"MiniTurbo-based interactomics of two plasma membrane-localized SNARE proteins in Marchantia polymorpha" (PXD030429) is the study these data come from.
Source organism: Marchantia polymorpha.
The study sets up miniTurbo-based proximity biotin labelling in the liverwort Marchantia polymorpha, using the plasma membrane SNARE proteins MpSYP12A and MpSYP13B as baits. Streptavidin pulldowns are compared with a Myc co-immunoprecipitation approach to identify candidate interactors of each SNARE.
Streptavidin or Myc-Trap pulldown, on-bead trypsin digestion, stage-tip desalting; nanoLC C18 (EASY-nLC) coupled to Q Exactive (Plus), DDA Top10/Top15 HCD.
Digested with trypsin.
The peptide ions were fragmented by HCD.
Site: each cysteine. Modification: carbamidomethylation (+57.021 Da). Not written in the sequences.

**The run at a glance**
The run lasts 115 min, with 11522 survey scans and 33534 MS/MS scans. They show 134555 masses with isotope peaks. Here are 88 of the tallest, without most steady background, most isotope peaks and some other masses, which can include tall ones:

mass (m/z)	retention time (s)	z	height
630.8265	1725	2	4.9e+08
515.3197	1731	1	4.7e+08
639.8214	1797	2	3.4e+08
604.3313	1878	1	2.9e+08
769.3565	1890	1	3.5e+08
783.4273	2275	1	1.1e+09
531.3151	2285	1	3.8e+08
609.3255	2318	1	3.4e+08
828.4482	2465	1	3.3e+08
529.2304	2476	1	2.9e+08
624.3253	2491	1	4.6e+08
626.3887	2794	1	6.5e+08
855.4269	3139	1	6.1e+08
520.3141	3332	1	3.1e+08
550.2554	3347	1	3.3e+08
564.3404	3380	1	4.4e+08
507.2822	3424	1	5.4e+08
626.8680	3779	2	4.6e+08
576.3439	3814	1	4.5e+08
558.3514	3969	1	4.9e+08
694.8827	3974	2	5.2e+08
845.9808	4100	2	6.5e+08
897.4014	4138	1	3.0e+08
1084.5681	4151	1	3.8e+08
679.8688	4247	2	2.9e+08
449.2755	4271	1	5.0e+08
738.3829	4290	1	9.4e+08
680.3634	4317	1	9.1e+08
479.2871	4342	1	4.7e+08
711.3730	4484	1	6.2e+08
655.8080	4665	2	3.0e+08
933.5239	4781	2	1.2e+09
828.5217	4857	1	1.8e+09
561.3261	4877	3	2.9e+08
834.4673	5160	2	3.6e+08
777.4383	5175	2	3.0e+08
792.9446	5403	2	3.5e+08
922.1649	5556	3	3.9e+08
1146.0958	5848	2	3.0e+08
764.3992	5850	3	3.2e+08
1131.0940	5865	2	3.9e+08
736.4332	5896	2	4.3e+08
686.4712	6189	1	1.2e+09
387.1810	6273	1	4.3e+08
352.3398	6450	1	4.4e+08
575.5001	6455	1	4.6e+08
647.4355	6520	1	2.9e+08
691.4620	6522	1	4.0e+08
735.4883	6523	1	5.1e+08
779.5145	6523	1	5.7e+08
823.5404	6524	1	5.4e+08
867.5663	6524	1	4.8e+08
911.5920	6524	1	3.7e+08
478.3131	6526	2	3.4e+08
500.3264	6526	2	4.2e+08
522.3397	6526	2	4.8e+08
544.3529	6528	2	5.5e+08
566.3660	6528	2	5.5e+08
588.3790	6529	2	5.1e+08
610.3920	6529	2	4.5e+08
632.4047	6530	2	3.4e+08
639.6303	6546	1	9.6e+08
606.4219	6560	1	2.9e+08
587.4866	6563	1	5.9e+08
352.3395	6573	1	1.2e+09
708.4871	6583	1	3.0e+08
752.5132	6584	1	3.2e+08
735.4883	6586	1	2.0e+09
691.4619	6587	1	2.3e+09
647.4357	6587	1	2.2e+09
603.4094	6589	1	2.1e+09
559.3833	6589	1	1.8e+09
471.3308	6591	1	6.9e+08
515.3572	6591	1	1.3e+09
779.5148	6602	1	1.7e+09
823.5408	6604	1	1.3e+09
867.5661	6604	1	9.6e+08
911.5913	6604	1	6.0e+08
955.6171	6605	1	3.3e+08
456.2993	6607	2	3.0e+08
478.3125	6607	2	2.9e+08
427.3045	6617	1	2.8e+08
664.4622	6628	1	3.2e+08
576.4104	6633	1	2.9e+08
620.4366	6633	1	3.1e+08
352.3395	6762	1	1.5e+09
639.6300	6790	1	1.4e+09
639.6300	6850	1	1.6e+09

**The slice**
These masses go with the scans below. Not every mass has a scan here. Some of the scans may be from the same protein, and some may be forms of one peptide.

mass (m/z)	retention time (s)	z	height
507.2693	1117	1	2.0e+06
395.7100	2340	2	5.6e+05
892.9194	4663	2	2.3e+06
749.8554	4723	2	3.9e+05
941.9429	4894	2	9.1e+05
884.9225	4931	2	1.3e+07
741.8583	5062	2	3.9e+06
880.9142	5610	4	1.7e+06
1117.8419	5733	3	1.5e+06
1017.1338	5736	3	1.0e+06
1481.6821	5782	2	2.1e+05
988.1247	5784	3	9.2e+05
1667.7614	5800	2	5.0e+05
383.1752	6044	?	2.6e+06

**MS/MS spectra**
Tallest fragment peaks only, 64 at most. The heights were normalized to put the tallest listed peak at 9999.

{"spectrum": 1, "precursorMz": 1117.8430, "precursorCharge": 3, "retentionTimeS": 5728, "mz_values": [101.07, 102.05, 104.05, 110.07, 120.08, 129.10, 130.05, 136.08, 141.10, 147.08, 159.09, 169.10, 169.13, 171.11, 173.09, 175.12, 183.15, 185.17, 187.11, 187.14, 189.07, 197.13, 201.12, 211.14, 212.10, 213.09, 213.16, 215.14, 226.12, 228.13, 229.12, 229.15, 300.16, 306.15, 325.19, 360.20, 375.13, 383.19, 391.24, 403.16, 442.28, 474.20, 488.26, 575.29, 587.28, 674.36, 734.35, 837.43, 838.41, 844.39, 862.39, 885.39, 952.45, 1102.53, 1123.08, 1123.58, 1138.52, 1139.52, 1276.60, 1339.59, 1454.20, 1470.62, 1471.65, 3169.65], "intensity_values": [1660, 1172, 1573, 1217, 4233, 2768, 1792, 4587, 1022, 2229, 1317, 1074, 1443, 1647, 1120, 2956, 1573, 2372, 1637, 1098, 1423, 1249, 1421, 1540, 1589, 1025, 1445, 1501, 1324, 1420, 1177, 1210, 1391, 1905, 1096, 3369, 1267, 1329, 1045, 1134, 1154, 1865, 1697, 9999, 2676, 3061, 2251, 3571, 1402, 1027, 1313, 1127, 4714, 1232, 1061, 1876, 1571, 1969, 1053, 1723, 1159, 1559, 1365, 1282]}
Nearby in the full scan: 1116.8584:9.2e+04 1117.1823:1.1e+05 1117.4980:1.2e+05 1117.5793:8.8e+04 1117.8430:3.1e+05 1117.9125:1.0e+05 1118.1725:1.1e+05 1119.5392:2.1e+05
Peak annotations: 101.07 is immonium Q, 104.05 is immonium M, 120.08 is immonium F, 136.08 is immonium Y, 159.09 is immonium W, 169.10 is int VS-18, 173.09 is int AT, 175.12 is y1, 187.11 is int VS, 189.07 is b2, 300.16 is int DAL, 360.20 is y3, 403.16 is b4, 474.20 is b5, 488.26 is y4, 575.29 is y5, 587.28 is b6, 674.36 is y6, 734.35 is b7, 837.43 is y7, 844.39 is b8-18, 952.45 is y8, 1138.52 is y9, 1139.52 is y9 isotope, 1339.59 is y11, 1470.62 is y12
First choice: GMVDALFQGATGM(ox)GTQNAIMNSWDYVSQGQR at M+2
P(correct): 0.80
Other possibilities: GMVDALFQGATGMGTQNAIM(ox)NSWDYVSQGQR at M+2, probability 0.15
Same sequence; the site is what is uncertain.

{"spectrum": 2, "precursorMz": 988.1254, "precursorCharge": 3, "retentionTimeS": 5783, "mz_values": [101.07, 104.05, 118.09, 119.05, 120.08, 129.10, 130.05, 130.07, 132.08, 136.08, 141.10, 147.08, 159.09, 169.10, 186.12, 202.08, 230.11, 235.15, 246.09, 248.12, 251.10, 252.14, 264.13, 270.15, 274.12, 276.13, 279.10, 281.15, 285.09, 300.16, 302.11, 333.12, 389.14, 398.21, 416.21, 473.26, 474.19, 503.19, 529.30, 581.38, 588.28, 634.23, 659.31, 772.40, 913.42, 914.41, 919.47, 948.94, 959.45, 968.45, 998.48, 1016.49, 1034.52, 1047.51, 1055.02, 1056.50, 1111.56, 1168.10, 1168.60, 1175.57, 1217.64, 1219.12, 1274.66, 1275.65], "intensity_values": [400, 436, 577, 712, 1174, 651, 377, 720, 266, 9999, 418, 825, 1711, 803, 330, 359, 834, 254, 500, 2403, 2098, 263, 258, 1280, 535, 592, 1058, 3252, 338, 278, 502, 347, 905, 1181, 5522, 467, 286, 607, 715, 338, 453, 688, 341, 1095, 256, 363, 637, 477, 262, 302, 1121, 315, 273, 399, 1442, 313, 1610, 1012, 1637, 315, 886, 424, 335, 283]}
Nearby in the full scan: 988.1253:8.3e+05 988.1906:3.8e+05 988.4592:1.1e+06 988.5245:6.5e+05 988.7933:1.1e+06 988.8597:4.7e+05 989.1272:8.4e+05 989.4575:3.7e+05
Peak annotations: 101.07 is immonium Q, 104.05 is immonium M, 118.09 is y1, 120.08 is immonium F, 136.08 is immonium Y, 159.09 is immonium W, 169.10 is b2-17, 186.12 is b2, 230.11 is int GAT, 246.09 is int GMG, 281.15 is y2, 300.16 is int DAL, 333.12 is int MNS, 389.14 is int SWD, 473.26 is b5, 503.19 is int NSWD, 588.28 is b6, 659.31 is b7, 772.40 is b8, 919.47 is b9, 959.45 is b20-18^2+, 968.45 is b20^2+, 1016.49 is b21-17^2+, 1047.51 is b10, 1175.57 is b12
First choice: GKGMVDALFQGATGMGTQNAIMNSWDYV
P(correct): 0.90

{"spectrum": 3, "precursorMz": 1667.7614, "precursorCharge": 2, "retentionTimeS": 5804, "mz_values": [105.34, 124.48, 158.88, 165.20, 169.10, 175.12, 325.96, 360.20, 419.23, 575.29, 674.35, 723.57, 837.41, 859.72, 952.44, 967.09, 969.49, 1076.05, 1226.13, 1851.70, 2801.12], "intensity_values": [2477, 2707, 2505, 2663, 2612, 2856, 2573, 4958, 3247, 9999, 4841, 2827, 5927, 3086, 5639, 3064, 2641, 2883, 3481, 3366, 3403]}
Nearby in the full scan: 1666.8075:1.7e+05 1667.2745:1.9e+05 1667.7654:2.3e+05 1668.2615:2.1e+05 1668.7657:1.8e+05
Peak annotations: 175.12 is y1, 360.20 is y3, 575.29 is y5, 674.35 is y6, 837.41 is y7, 952.44 is y8
First choice: GMVDALFQGATGMGTQNAIMNSWDYVSQGQR at M+1
P(correct): 0.60
Other possibilities: anything else, probability 0.40

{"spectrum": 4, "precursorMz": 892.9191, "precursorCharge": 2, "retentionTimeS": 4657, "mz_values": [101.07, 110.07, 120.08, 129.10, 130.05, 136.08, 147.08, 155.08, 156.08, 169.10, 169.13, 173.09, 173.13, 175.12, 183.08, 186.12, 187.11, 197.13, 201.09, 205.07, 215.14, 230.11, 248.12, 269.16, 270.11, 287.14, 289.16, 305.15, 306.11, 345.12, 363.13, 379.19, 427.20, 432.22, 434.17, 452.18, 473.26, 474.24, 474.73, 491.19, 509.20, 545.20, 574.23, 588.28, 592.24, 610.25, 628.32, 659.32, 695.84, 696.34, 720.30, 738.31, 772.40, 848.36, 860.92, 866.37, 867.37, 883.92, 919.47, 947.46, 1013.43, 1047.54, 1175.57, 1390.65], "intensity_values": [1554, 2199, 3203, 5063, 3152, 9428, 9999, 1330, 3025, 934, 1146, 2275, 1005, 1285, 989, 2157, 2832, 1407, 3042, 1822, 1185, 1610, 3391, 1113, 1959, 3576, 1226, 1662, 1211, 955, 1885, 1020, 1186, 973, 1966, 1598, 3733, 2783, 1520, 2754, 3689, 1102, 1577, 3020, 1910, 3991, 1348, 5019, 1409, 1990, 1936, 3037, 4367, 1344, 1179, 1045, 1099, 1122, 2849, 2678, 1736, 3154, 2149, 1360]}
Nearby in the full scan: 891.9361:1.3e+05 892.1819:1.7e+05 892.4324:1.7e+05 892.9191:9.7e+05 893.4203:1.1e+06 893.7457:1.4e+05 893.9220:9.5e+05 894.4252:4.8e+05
Compared with scan 2, the neutral mass is about 1177.53 Da lighter. The peaks in common include scan 2's b2, b5, b6, b7, b8, b9 and b10.
Peak annotations: 101.07 is immonium Q, 120.08 is immonium F, 130.05 is y1-17, 147.08 is y1, 155.08 is int AT-18, 169.10 is b2-17, 173.09 is int AT, 186.12 is b2, 205.07 is int GM(ox), 230.11 is y2-18, 248.12 is y2, 287.14 is y3-18, 305.15 is y3, 306.11 is int TGM(ox), 363.13 is int TGM(ox)G, 434.17 is y4-18, 452.18 is y4, 473.26 is b5, 491.19 is y5-18, 509.20 is y5, 588.28 is b6, 592.24 is y6-18, 610.25 is y6, 659.32 is b7, 720.30 is y8-18, 738.31 is y8, 772.40 is b8, 848.36 is y9-18, 866.37 is y9, 867.37 is y9 isotope, 883.92 is precursor-18^2+, 919.47 is b9, 1013.43 is y10, 1047.54 is b10
First choice: GKGMVDALFQGATGM(ox)GTQ
P(correct): 0.99

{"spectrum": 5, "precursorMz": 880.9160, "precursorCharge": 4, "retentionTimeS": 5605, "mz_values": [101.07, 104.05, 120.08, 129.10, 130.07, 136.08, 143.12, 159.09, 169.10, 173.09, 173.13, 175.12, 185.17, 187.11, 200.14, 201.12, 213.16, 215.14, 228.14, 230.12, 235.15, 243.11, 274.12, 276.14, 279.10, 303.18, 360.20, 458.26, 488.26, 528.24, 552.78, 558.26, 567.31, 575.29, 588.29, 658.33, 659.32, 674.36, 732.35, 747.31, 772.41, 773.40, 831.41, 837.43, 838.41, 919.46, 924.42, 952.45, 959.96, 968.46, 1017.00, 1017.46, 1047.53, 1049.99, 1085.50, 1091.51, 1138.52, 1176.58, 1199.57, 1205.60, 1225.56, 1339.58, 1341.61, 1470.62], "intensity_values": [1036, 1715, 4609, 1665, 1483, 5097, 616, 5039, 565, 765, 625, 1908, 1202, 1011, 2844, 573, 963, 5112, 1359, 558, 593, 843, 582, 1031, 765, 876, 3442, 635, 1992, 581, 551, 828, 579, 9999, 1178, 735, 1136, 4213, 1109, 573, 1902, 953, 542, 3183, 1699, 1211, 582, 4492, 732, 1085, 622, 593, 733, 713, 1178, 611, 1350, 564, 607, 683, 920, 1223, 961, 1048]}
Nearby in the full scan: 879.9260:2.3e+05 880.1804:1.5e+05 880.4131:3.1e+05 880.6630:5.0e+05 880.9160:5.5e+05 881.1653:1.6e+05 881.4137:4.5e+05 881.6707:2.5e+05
Peak annotations: 101.07 is immonium Q, 104.05 is immonium M, 120.08 is immonium F, 136.08 is immonium Y, 159.09 is immonium W, 169.10 is b2-17, 173.09 is int AT, 175.12 is y1, 187.11 is int VS, 230.12 is int TQ, 243.11 is int QN, 274.12 is int SW, 276.14 is int FQ, 279.10 is int DY, 303.18 is y2, 360.20 is y3, 488.26 is y4, 552.78 is b11^2+, 558.26 is y5-17, 575.29 is y5, 588.29 is b6, 658.33 is b14-18^2+, 659.32 is b7, 674.36 is y6, 772.41 is b8, 837.43 is y7, 919.46 is b9, 924.42 is b19-17^2+, 952.45 is y8, 959.96 is b20-17^2+, 968.46 is b20^2+, 1047.53 is b10, 1138.52 is y9, 1225.56 is y10, 1341.61 is b26^2+, 1470.62 is y12
First choice: GKGMVDALFQGATGMGTQNAIMNSWDYVSQGQR at M+2
P(correct): 0.98

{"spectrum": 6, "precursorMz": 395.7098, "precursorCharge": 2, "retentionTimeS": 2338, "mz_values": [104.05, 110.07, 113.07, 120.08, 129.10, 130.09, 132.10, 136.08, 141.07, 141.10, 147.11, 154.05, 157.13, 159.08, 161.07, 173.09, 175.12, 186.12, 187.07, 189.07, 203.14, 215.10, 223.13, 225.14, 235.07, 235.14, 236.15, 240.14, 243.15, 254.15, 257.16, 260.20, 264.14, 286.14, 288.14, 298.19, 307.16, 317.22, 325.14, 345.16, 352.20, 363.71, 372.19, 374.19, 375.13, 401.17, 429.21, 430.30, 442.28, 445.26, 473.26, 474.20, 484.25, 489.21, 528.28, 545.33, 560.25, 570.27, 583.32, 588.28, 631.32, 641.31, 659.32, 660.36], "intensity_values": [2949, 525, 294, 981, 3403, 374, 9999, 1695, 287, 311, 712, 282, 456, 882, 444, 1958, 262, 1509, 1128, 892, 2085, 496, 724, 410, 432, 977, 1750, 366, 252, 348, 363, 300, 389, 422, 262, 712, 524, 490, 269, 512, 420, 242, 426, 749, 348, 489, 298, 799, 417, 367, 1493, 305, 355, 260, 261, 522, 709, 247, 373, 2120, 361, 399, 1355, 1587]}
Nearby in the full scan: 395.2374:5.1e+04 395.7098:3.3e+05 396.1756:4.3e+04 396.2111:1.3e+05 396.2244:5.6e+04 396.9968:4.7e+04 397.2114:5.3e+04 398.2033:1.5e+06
Relative to scan 2, the neutral mass is about 2171.95 Da lighter. Shared peaks include that scan's b2, b5, b6 and b7.
Peak annotations: 104.05 is immonium M, 132.10 is y1, 159.08 is int DA-28, 161.07 is int GM-28, 186.12 is b2, 187.07 is int DA, 189.07 is int GM, 203.14 is y2, 215.10 is int VD, 225.14 is b3-18, 243.15 is b3, 286.14 is int VDA, 288.14 is int GMV, 374.19 is b4, 445.26 is a5, 473.26 is b5, 570.27 is b6-18, 588.28 is b6, 641.31 is b7-18, 659.32 is b7
First choice: GKGMVDAL
P(correct): 0.99

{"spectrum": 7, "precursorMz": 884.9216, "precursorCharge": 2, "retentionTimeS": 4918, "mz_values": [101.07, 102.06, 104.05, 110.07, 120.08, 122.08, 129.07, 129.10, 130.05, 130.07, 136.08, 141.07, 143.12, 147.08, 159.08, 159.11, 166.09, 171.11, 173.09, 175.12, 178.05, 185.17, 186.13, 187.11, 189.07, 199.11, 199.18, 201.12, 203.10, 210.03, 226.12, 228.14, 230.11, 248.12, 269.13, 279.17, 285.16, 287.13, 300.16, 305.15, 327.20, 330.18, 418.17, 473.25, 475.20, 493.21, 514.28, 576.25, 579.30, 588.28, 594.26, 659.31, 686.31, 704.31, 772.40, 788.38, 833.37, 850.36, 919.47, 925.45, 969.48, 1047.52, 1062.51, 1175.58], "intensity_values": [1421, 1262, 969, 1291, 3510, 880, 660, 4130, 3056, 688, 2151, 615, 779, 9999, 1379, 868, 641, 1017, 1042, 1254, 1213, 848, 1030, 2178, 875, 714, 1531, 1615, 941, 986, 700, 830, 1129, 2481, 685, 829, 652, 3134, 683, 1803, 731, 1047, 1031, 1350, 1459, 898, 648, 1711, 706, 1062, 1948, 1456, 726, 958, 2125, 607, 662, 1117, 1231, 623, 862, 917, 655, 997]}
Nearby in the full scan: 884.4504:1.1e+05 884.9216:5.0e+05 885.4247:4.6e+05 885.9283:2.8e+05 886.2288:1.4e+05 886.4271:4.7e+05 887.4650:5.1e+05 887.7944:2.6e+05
Relative to scan 4, this peptide measures about 15.99 Da lighter. The peaks in common include that scan's b6, b7, b8, b9, b10, y1, y2 and y3. Moved by the same mass: scan 4's y5 to 493.21, y6 to 594.26, y9 to 850.36.
Peak annotations: 101.07 is immonium Q, 104.05 is immonium M, 120.08 is immonium F, 129.07 is y1-18, 130.05 is y1-17, 141.07 is int TG-18, 147.08 is y1, 159.08 is int TG, 173.09 is int AT, 186.13 is b2, 189.07 is int GM, 226.12 is b3-17, 230.11 is y2-18, 248.12 is y2, 287.13 is y3-18, 300.16 is int DAL, 305.15 is y3, 418.17 is y4-18, 473.25 is b5, 475.20 is y5-18, 493.21 is y5, 576.25 is y6-18, 579.30 is b12-18^2+, 588.28 is b6, 594.26 is y6, 659.31 is b7, 704.31 is y8-18, 772.40 is b8, 850.36 is y9, 919.47 is b9, 1047.52 is b10, 1175.58 is b12
First choice: GKGMVDALFQGATGMGTQ
P(correct): 0.99

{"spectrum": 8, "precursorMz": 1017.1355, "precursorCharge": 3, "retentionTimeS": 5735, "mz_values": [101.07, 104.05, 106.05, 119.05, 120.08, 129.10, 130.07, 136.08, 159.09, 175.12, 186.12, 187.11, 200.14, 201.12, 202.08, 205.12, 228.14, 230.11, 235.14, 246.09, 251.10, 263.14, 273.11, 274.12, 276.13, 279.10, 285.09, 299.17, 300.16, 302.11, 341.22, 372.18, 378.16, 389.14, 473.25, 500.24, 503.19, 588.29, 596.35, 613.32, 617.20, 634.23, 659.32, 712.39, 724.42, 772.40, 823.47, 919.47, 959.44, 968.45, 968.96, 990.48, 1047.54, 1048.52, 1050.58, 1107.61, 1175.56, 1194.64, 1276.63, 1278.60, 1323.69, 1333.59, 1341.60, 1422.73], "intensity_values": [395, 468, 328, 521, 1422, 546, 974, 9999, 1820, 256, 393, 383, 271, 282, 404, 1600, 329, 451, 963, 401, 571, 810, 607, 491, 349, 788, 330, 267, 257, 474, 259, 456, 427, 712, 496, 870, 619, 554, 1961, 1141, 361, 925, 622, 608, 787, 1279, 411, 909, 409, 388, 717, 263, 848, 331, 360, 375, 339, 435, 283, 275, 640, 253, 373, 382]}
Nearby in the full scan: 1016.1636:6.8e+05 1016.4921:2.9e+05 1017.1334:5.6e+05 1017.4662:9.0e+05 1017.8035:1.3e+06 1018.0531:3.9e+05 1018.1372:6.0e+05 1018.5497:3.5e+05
Relative to scan 2, the neutral mass is about 87.03 Da heavier. Shared peaks include that scan's b5, b6, b7, b8, b9, b10, b12 and b20^2+. Shifted by that mass: scan 2's y1 to 205.12 (y2 here).
Peak annotations: 101.07 is immonium Q, 104.05 is immonium M, 106.05 is y1, 120.08 is immonium F, 136.08 is immonium Y, 159.09 is immonium W, 186.12 is b2, 187.11 is y2-18, 202.08 is int NS, 205.12 is y2, 230.11 is int TQ, 235.14 is int YV-28, 246.09 is int MN, 251.10 is int DY-28, 263.14 is int YV, 274.12 is int SW, 276.13 is int FQ, 279.10 is int DY, 299.17 is int NAI, 300.16 is int DAL, 302.11 is int WD, 378.16 is int DYV, 389.14 is int SWD, 473.25 is b5, 503.19 is int NSWD, 588.29 is b6, 659.32 is b7, 772.40 is b8, 919.47 is b9, 959.44 is b20-18^2+, 968.45 is b20^2+, 1047.54 is b10, 1175.56 is b12, 1276.63 is b13, 1341.60 is b26^2+
First choice: GKGMVDALFQGATGMGTQNAIMNSWDYVS
P(correct): 0.90

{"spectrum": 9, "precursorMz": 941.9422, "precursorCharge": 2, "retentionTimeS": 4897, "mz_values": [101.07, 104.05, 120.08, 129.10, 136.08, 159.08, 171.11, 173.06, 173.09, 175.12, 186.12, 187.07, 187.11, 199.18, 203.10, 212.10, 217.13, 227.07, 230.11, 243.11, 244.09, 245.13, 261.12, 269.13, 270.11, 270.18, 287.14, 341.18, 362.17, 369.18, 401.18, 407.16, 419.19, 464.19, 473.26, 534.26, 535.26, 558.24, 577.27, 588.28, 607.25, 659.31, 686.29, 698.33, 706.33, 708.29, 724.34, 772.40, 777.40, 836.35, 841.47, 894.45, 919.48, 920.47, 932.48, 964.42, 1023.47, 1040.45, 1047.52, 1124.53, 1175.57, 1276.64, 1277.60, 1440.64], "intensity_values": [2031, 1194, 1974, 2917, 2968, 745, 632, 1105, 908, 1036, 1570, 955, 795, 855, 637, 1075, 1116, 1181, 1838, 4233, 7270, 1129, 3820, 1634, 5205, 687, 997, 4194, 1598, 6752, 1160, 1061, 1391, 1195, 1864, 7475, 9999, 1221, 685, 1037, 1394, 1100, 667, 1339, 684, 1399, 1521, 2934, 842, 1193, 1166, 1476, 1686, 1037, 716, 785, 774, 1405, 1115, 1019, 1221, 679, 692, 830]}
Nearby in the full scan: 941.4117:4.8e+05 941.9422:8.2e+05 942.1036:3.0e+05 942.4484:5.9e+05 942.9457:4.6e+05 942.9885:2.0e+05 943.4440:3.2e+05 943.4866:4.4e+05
Relative to scan 7, the neutral mass is about 114.04 Da heavier. Recurring here: scan 7's b2, b5, b6, b8 and b9. Shifted by that mass: scan 7's y1 to 261.12 (y2 here), y2 to 362.17 (y3 here), y3 to 419.19 (y4 here), y5 to 607.25 (y6 here), y6 to 708.29 (y7 here).
Peak annotations: 101.07 is immonium Q, 104.05 is immonium M, 120.08 is immonium F, 186.12 is b2, 212.10 is int GAT-18, 230.11 is int GAT, 243.11 is y2-18, 244.09 is y2-17, 261.12 is y2, 269.13 is int GTQ-18, 287.14 is int GTQ, 362.17 is y3, 401.18 is y4-18, 419.19 is y4, 473.26 is b5, 588.28 is b6, 607.25 is y6, 708.29 is y7, 724.34 is b15-17^2+, 772.40 is b8, 836.35 is y9, 919.48 is b9, 964.42 is y10, 1276.64 is b13, 1277.60 is y13-18
First choice: GKGMVDALFQGATGMGTQN
P(correct): 0.99

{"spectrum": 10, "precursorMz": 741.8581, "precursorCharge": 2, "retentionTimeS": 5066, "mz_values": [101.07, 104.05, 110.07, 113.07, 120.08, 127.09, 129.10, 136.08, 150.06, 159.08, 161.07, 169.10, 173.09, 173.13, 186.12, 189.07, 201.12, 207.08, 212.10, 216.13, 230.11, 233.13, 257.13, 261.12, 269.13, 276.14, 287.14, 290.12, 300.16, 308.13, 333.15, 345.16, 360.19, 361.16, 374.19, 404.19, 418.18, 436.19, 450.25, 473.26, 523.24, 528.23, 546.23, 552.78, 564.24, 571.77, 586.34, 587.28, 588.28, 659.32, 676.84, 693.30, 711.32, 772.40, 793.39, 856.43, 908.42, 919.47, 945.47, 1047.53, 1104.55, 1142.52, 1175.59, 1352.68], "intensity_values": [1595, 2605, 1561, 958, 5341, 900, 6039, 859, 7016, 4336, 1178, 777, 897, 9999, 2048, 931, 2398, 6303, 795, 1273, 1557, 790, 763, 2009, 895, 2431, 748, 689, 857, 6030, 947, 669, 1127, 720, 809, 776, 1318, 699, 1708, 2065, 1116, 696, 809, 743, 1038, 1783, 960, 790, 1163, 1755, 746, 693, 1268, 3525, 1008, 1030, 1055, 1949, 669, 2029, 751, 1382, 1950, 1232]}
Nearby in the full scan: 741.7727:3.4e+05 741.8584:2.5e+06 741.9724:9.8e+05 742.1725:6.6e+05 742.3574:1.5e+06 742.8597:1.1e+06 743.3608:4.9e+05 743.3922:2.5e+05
Compared with scan 7, the neutral mass is about 286.13 Da lighter. The peaks in common include scan 7's b2, b5, b6, b7, b8, b9, b10 and b12. Moved by the same mass: that scan's y5 to 207.08 (y2 here), y6 to 308.13 (y3 here), y9 to 564.24 (y6 here).
Peak annotations: 101.07 is immonium Q, 104.05 is immonium M, 120.08 is immonium F, 150.06 is y1, 159.08 is int TG, 169.10 is b2-17, 173.09 is int AT, 186.12 is b2, 189.07 is y2-18, 207.08 is y2, 212.10 is int GAT-18, 230.11 is int GAT, 257.13 is int QGA, 276.14 is int FQ, 287.14 is int GATG, 290.12 is y3-18, 300.16 is int DAL, 308.13 is y3, 333.15 is int FQG, 361.16 is y4-18, 374.19 is b4, 404.19 is int FQGA, 418.18 is y5-18, 436.19 is y5, 473.26 is b5, 546.23 is y6-18, 552.78 is b11^2+, 564.24 is y6, 588.28 is b6, 659.32 is b7, 693.30 is y7-18, 711.32 is y7, 772.40 is b8, 919.47 is b9, 1047.53 is b10, 1104.55 is b11, 1175.59 is b12
First choice: GKGMVDALFQGATGM
P(correct): 0.99

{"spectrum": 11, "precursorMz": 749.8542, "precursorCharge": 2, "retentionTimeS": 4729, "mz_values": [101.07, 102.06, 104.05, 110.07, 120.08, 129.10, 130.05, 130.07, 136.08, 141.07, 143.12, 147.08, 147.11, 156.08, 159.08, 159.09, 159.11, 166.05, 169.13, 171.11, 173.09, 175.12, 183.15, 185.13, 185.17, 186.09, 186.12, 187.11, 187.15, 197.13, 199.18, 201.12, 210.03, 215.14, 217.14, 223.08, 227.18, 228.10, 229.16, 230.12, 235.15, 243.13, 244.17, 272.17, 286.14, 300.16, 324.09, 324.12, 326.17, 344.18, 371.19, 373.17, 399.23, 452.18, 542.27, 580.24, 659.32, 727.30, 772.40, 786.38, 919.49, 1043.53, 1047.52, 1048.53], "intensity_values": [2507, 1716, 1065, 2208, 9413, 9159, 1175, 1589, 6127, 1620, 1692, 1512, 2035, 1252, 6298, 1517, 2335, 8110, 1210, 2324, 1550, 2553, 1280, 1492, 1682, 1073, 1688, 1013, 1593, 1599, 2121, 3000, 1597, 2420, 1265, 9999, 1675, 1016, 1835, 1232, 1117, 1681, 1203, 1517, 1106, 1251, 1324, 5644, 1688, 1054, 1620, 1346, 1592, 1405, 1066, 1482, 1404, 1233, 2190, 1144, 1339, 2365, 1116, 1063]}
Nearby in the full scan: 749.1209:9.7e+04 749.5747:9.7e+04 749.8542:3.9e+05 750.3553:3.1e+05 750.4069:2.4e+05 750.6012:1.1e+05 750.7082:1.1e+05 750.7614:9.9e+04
Compared with scan 10, the neutral mass is about 15.99 Da heavier. Shared peaks include that scan's b2, b7, b8, b9 and b10. Shifted by that mass: that scan's y1 to 166.05, y2 to 223.08, y3 to 324.12, y5 to 452.18, y6 to 580.24.
Peak annotations: 101.07 is immonium Q, 102.06 is y1-64, 104.05 is immonium M, 120.08 is immonium F, 159.08 is y2-64, 166.05 is y1, 186.12 is b2, 223.08 is y2, 286.14 is int VDA, 300.16 is int DAL, 324.12 is y3, 399.23 is int VDAL, 452.18 is y5, 580.24 is y6, 659.32 is b7, 727.30 is y7, 772.40 is b8, 919.49 is b9, 1047.52 is b10
First choice: GKGMVDALFQGATGM(ox)
P(correct): 0.99

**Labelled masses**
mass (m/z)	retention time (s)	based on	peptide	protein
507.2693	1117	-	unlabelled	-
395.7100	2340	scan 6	GKGMVDAL	Ribulose bisphosphate carboxylase/oxygenase activase, chloroplastic (A0A176WIP6)
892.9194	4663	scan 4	GKGMVDALFQGATGM(ox)GTQ	Ribulose bisphosphate carboxylase/oxygenase activase, chloroplastic (A0A176WIP6)
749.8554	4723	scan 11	GKGMVDALFQGATGM(ox)	Ribulose bisphosphate carboxylase/oxygenase activase, chloroplastic (A0A176WIP6)
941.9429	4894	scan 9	GKGMVDALFQGATGMGTQN	Ribulose bisphosphate carboxylase/oxygenase activase, chloroplastic (A0A176WIP6)
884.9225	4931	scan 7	GKGMVDALFQGATGMGTQ	Ribulose bisphosphate carboxylase/oxygenase activase, chloroplastic (A0A176WIP6)
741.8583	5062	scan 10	GKGMVDALFQGATGM	Ribulose bisphosphate carboxylase/oxygenase activase, chloroplastic (A0A176WIP6)
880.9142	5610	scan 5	GKGMVDALFQGATGMGTQNAIMNSWDYVSQGQR at M+2	Ribulose bisphosphate carboxylase/oxygenase activase, chloroplastic (A0A176WIP6)
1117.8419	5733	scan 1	GMVDALFQGATGM(ox)GTQNAIMNSWDYVSQGQR at M+2 (site uncertain)	Ribulose bisphosphate carboxylase/oxygenase activase, chloroplastic (A0A176WIP6)
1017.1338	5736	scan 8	GKGMVDALFQGATGMGTQNAIMNSWDYVS	Ribulose bisphosphate carboxylase/oxygenase activase, chloroplastic (A0A176WIP6)
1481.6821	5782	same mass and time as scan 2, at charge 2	GKGMVDALFQGATGMGTQNAIMNSWDYV	Ribulose bisphosphate carboxylase/oxygenase activase, chloroplastic (A0A176WIP6)
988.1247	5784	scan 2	GKGMVDALFQGATGMGTQNAIMNSWDYV	Ribulose bisphosphate carboxylase/oxygenase activase, chloroplastic (A0A176WIP6)
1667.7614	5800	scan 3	GMVDALFQGATGMGTQNAIMNSWDYVSQGQR at M+1 (uncertain)	Ribulose bisphosphate carboxylase/oxygenase activase, chloroplastic (A0A176WIP6), if the peptide is right
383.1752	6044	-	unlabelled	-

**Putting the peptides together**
- Scans 1, 2, 4, 5, 6, 7, 8, 9, 10 and 11: 8 peptides of Ribulose bisphosphate carboxylase/oxygenase activase, chloroplastic (AXG93_3242s1460, A0A176WIP6). These scans cover residues 88-120 of its 479 residues. Scan 3 may belong here too.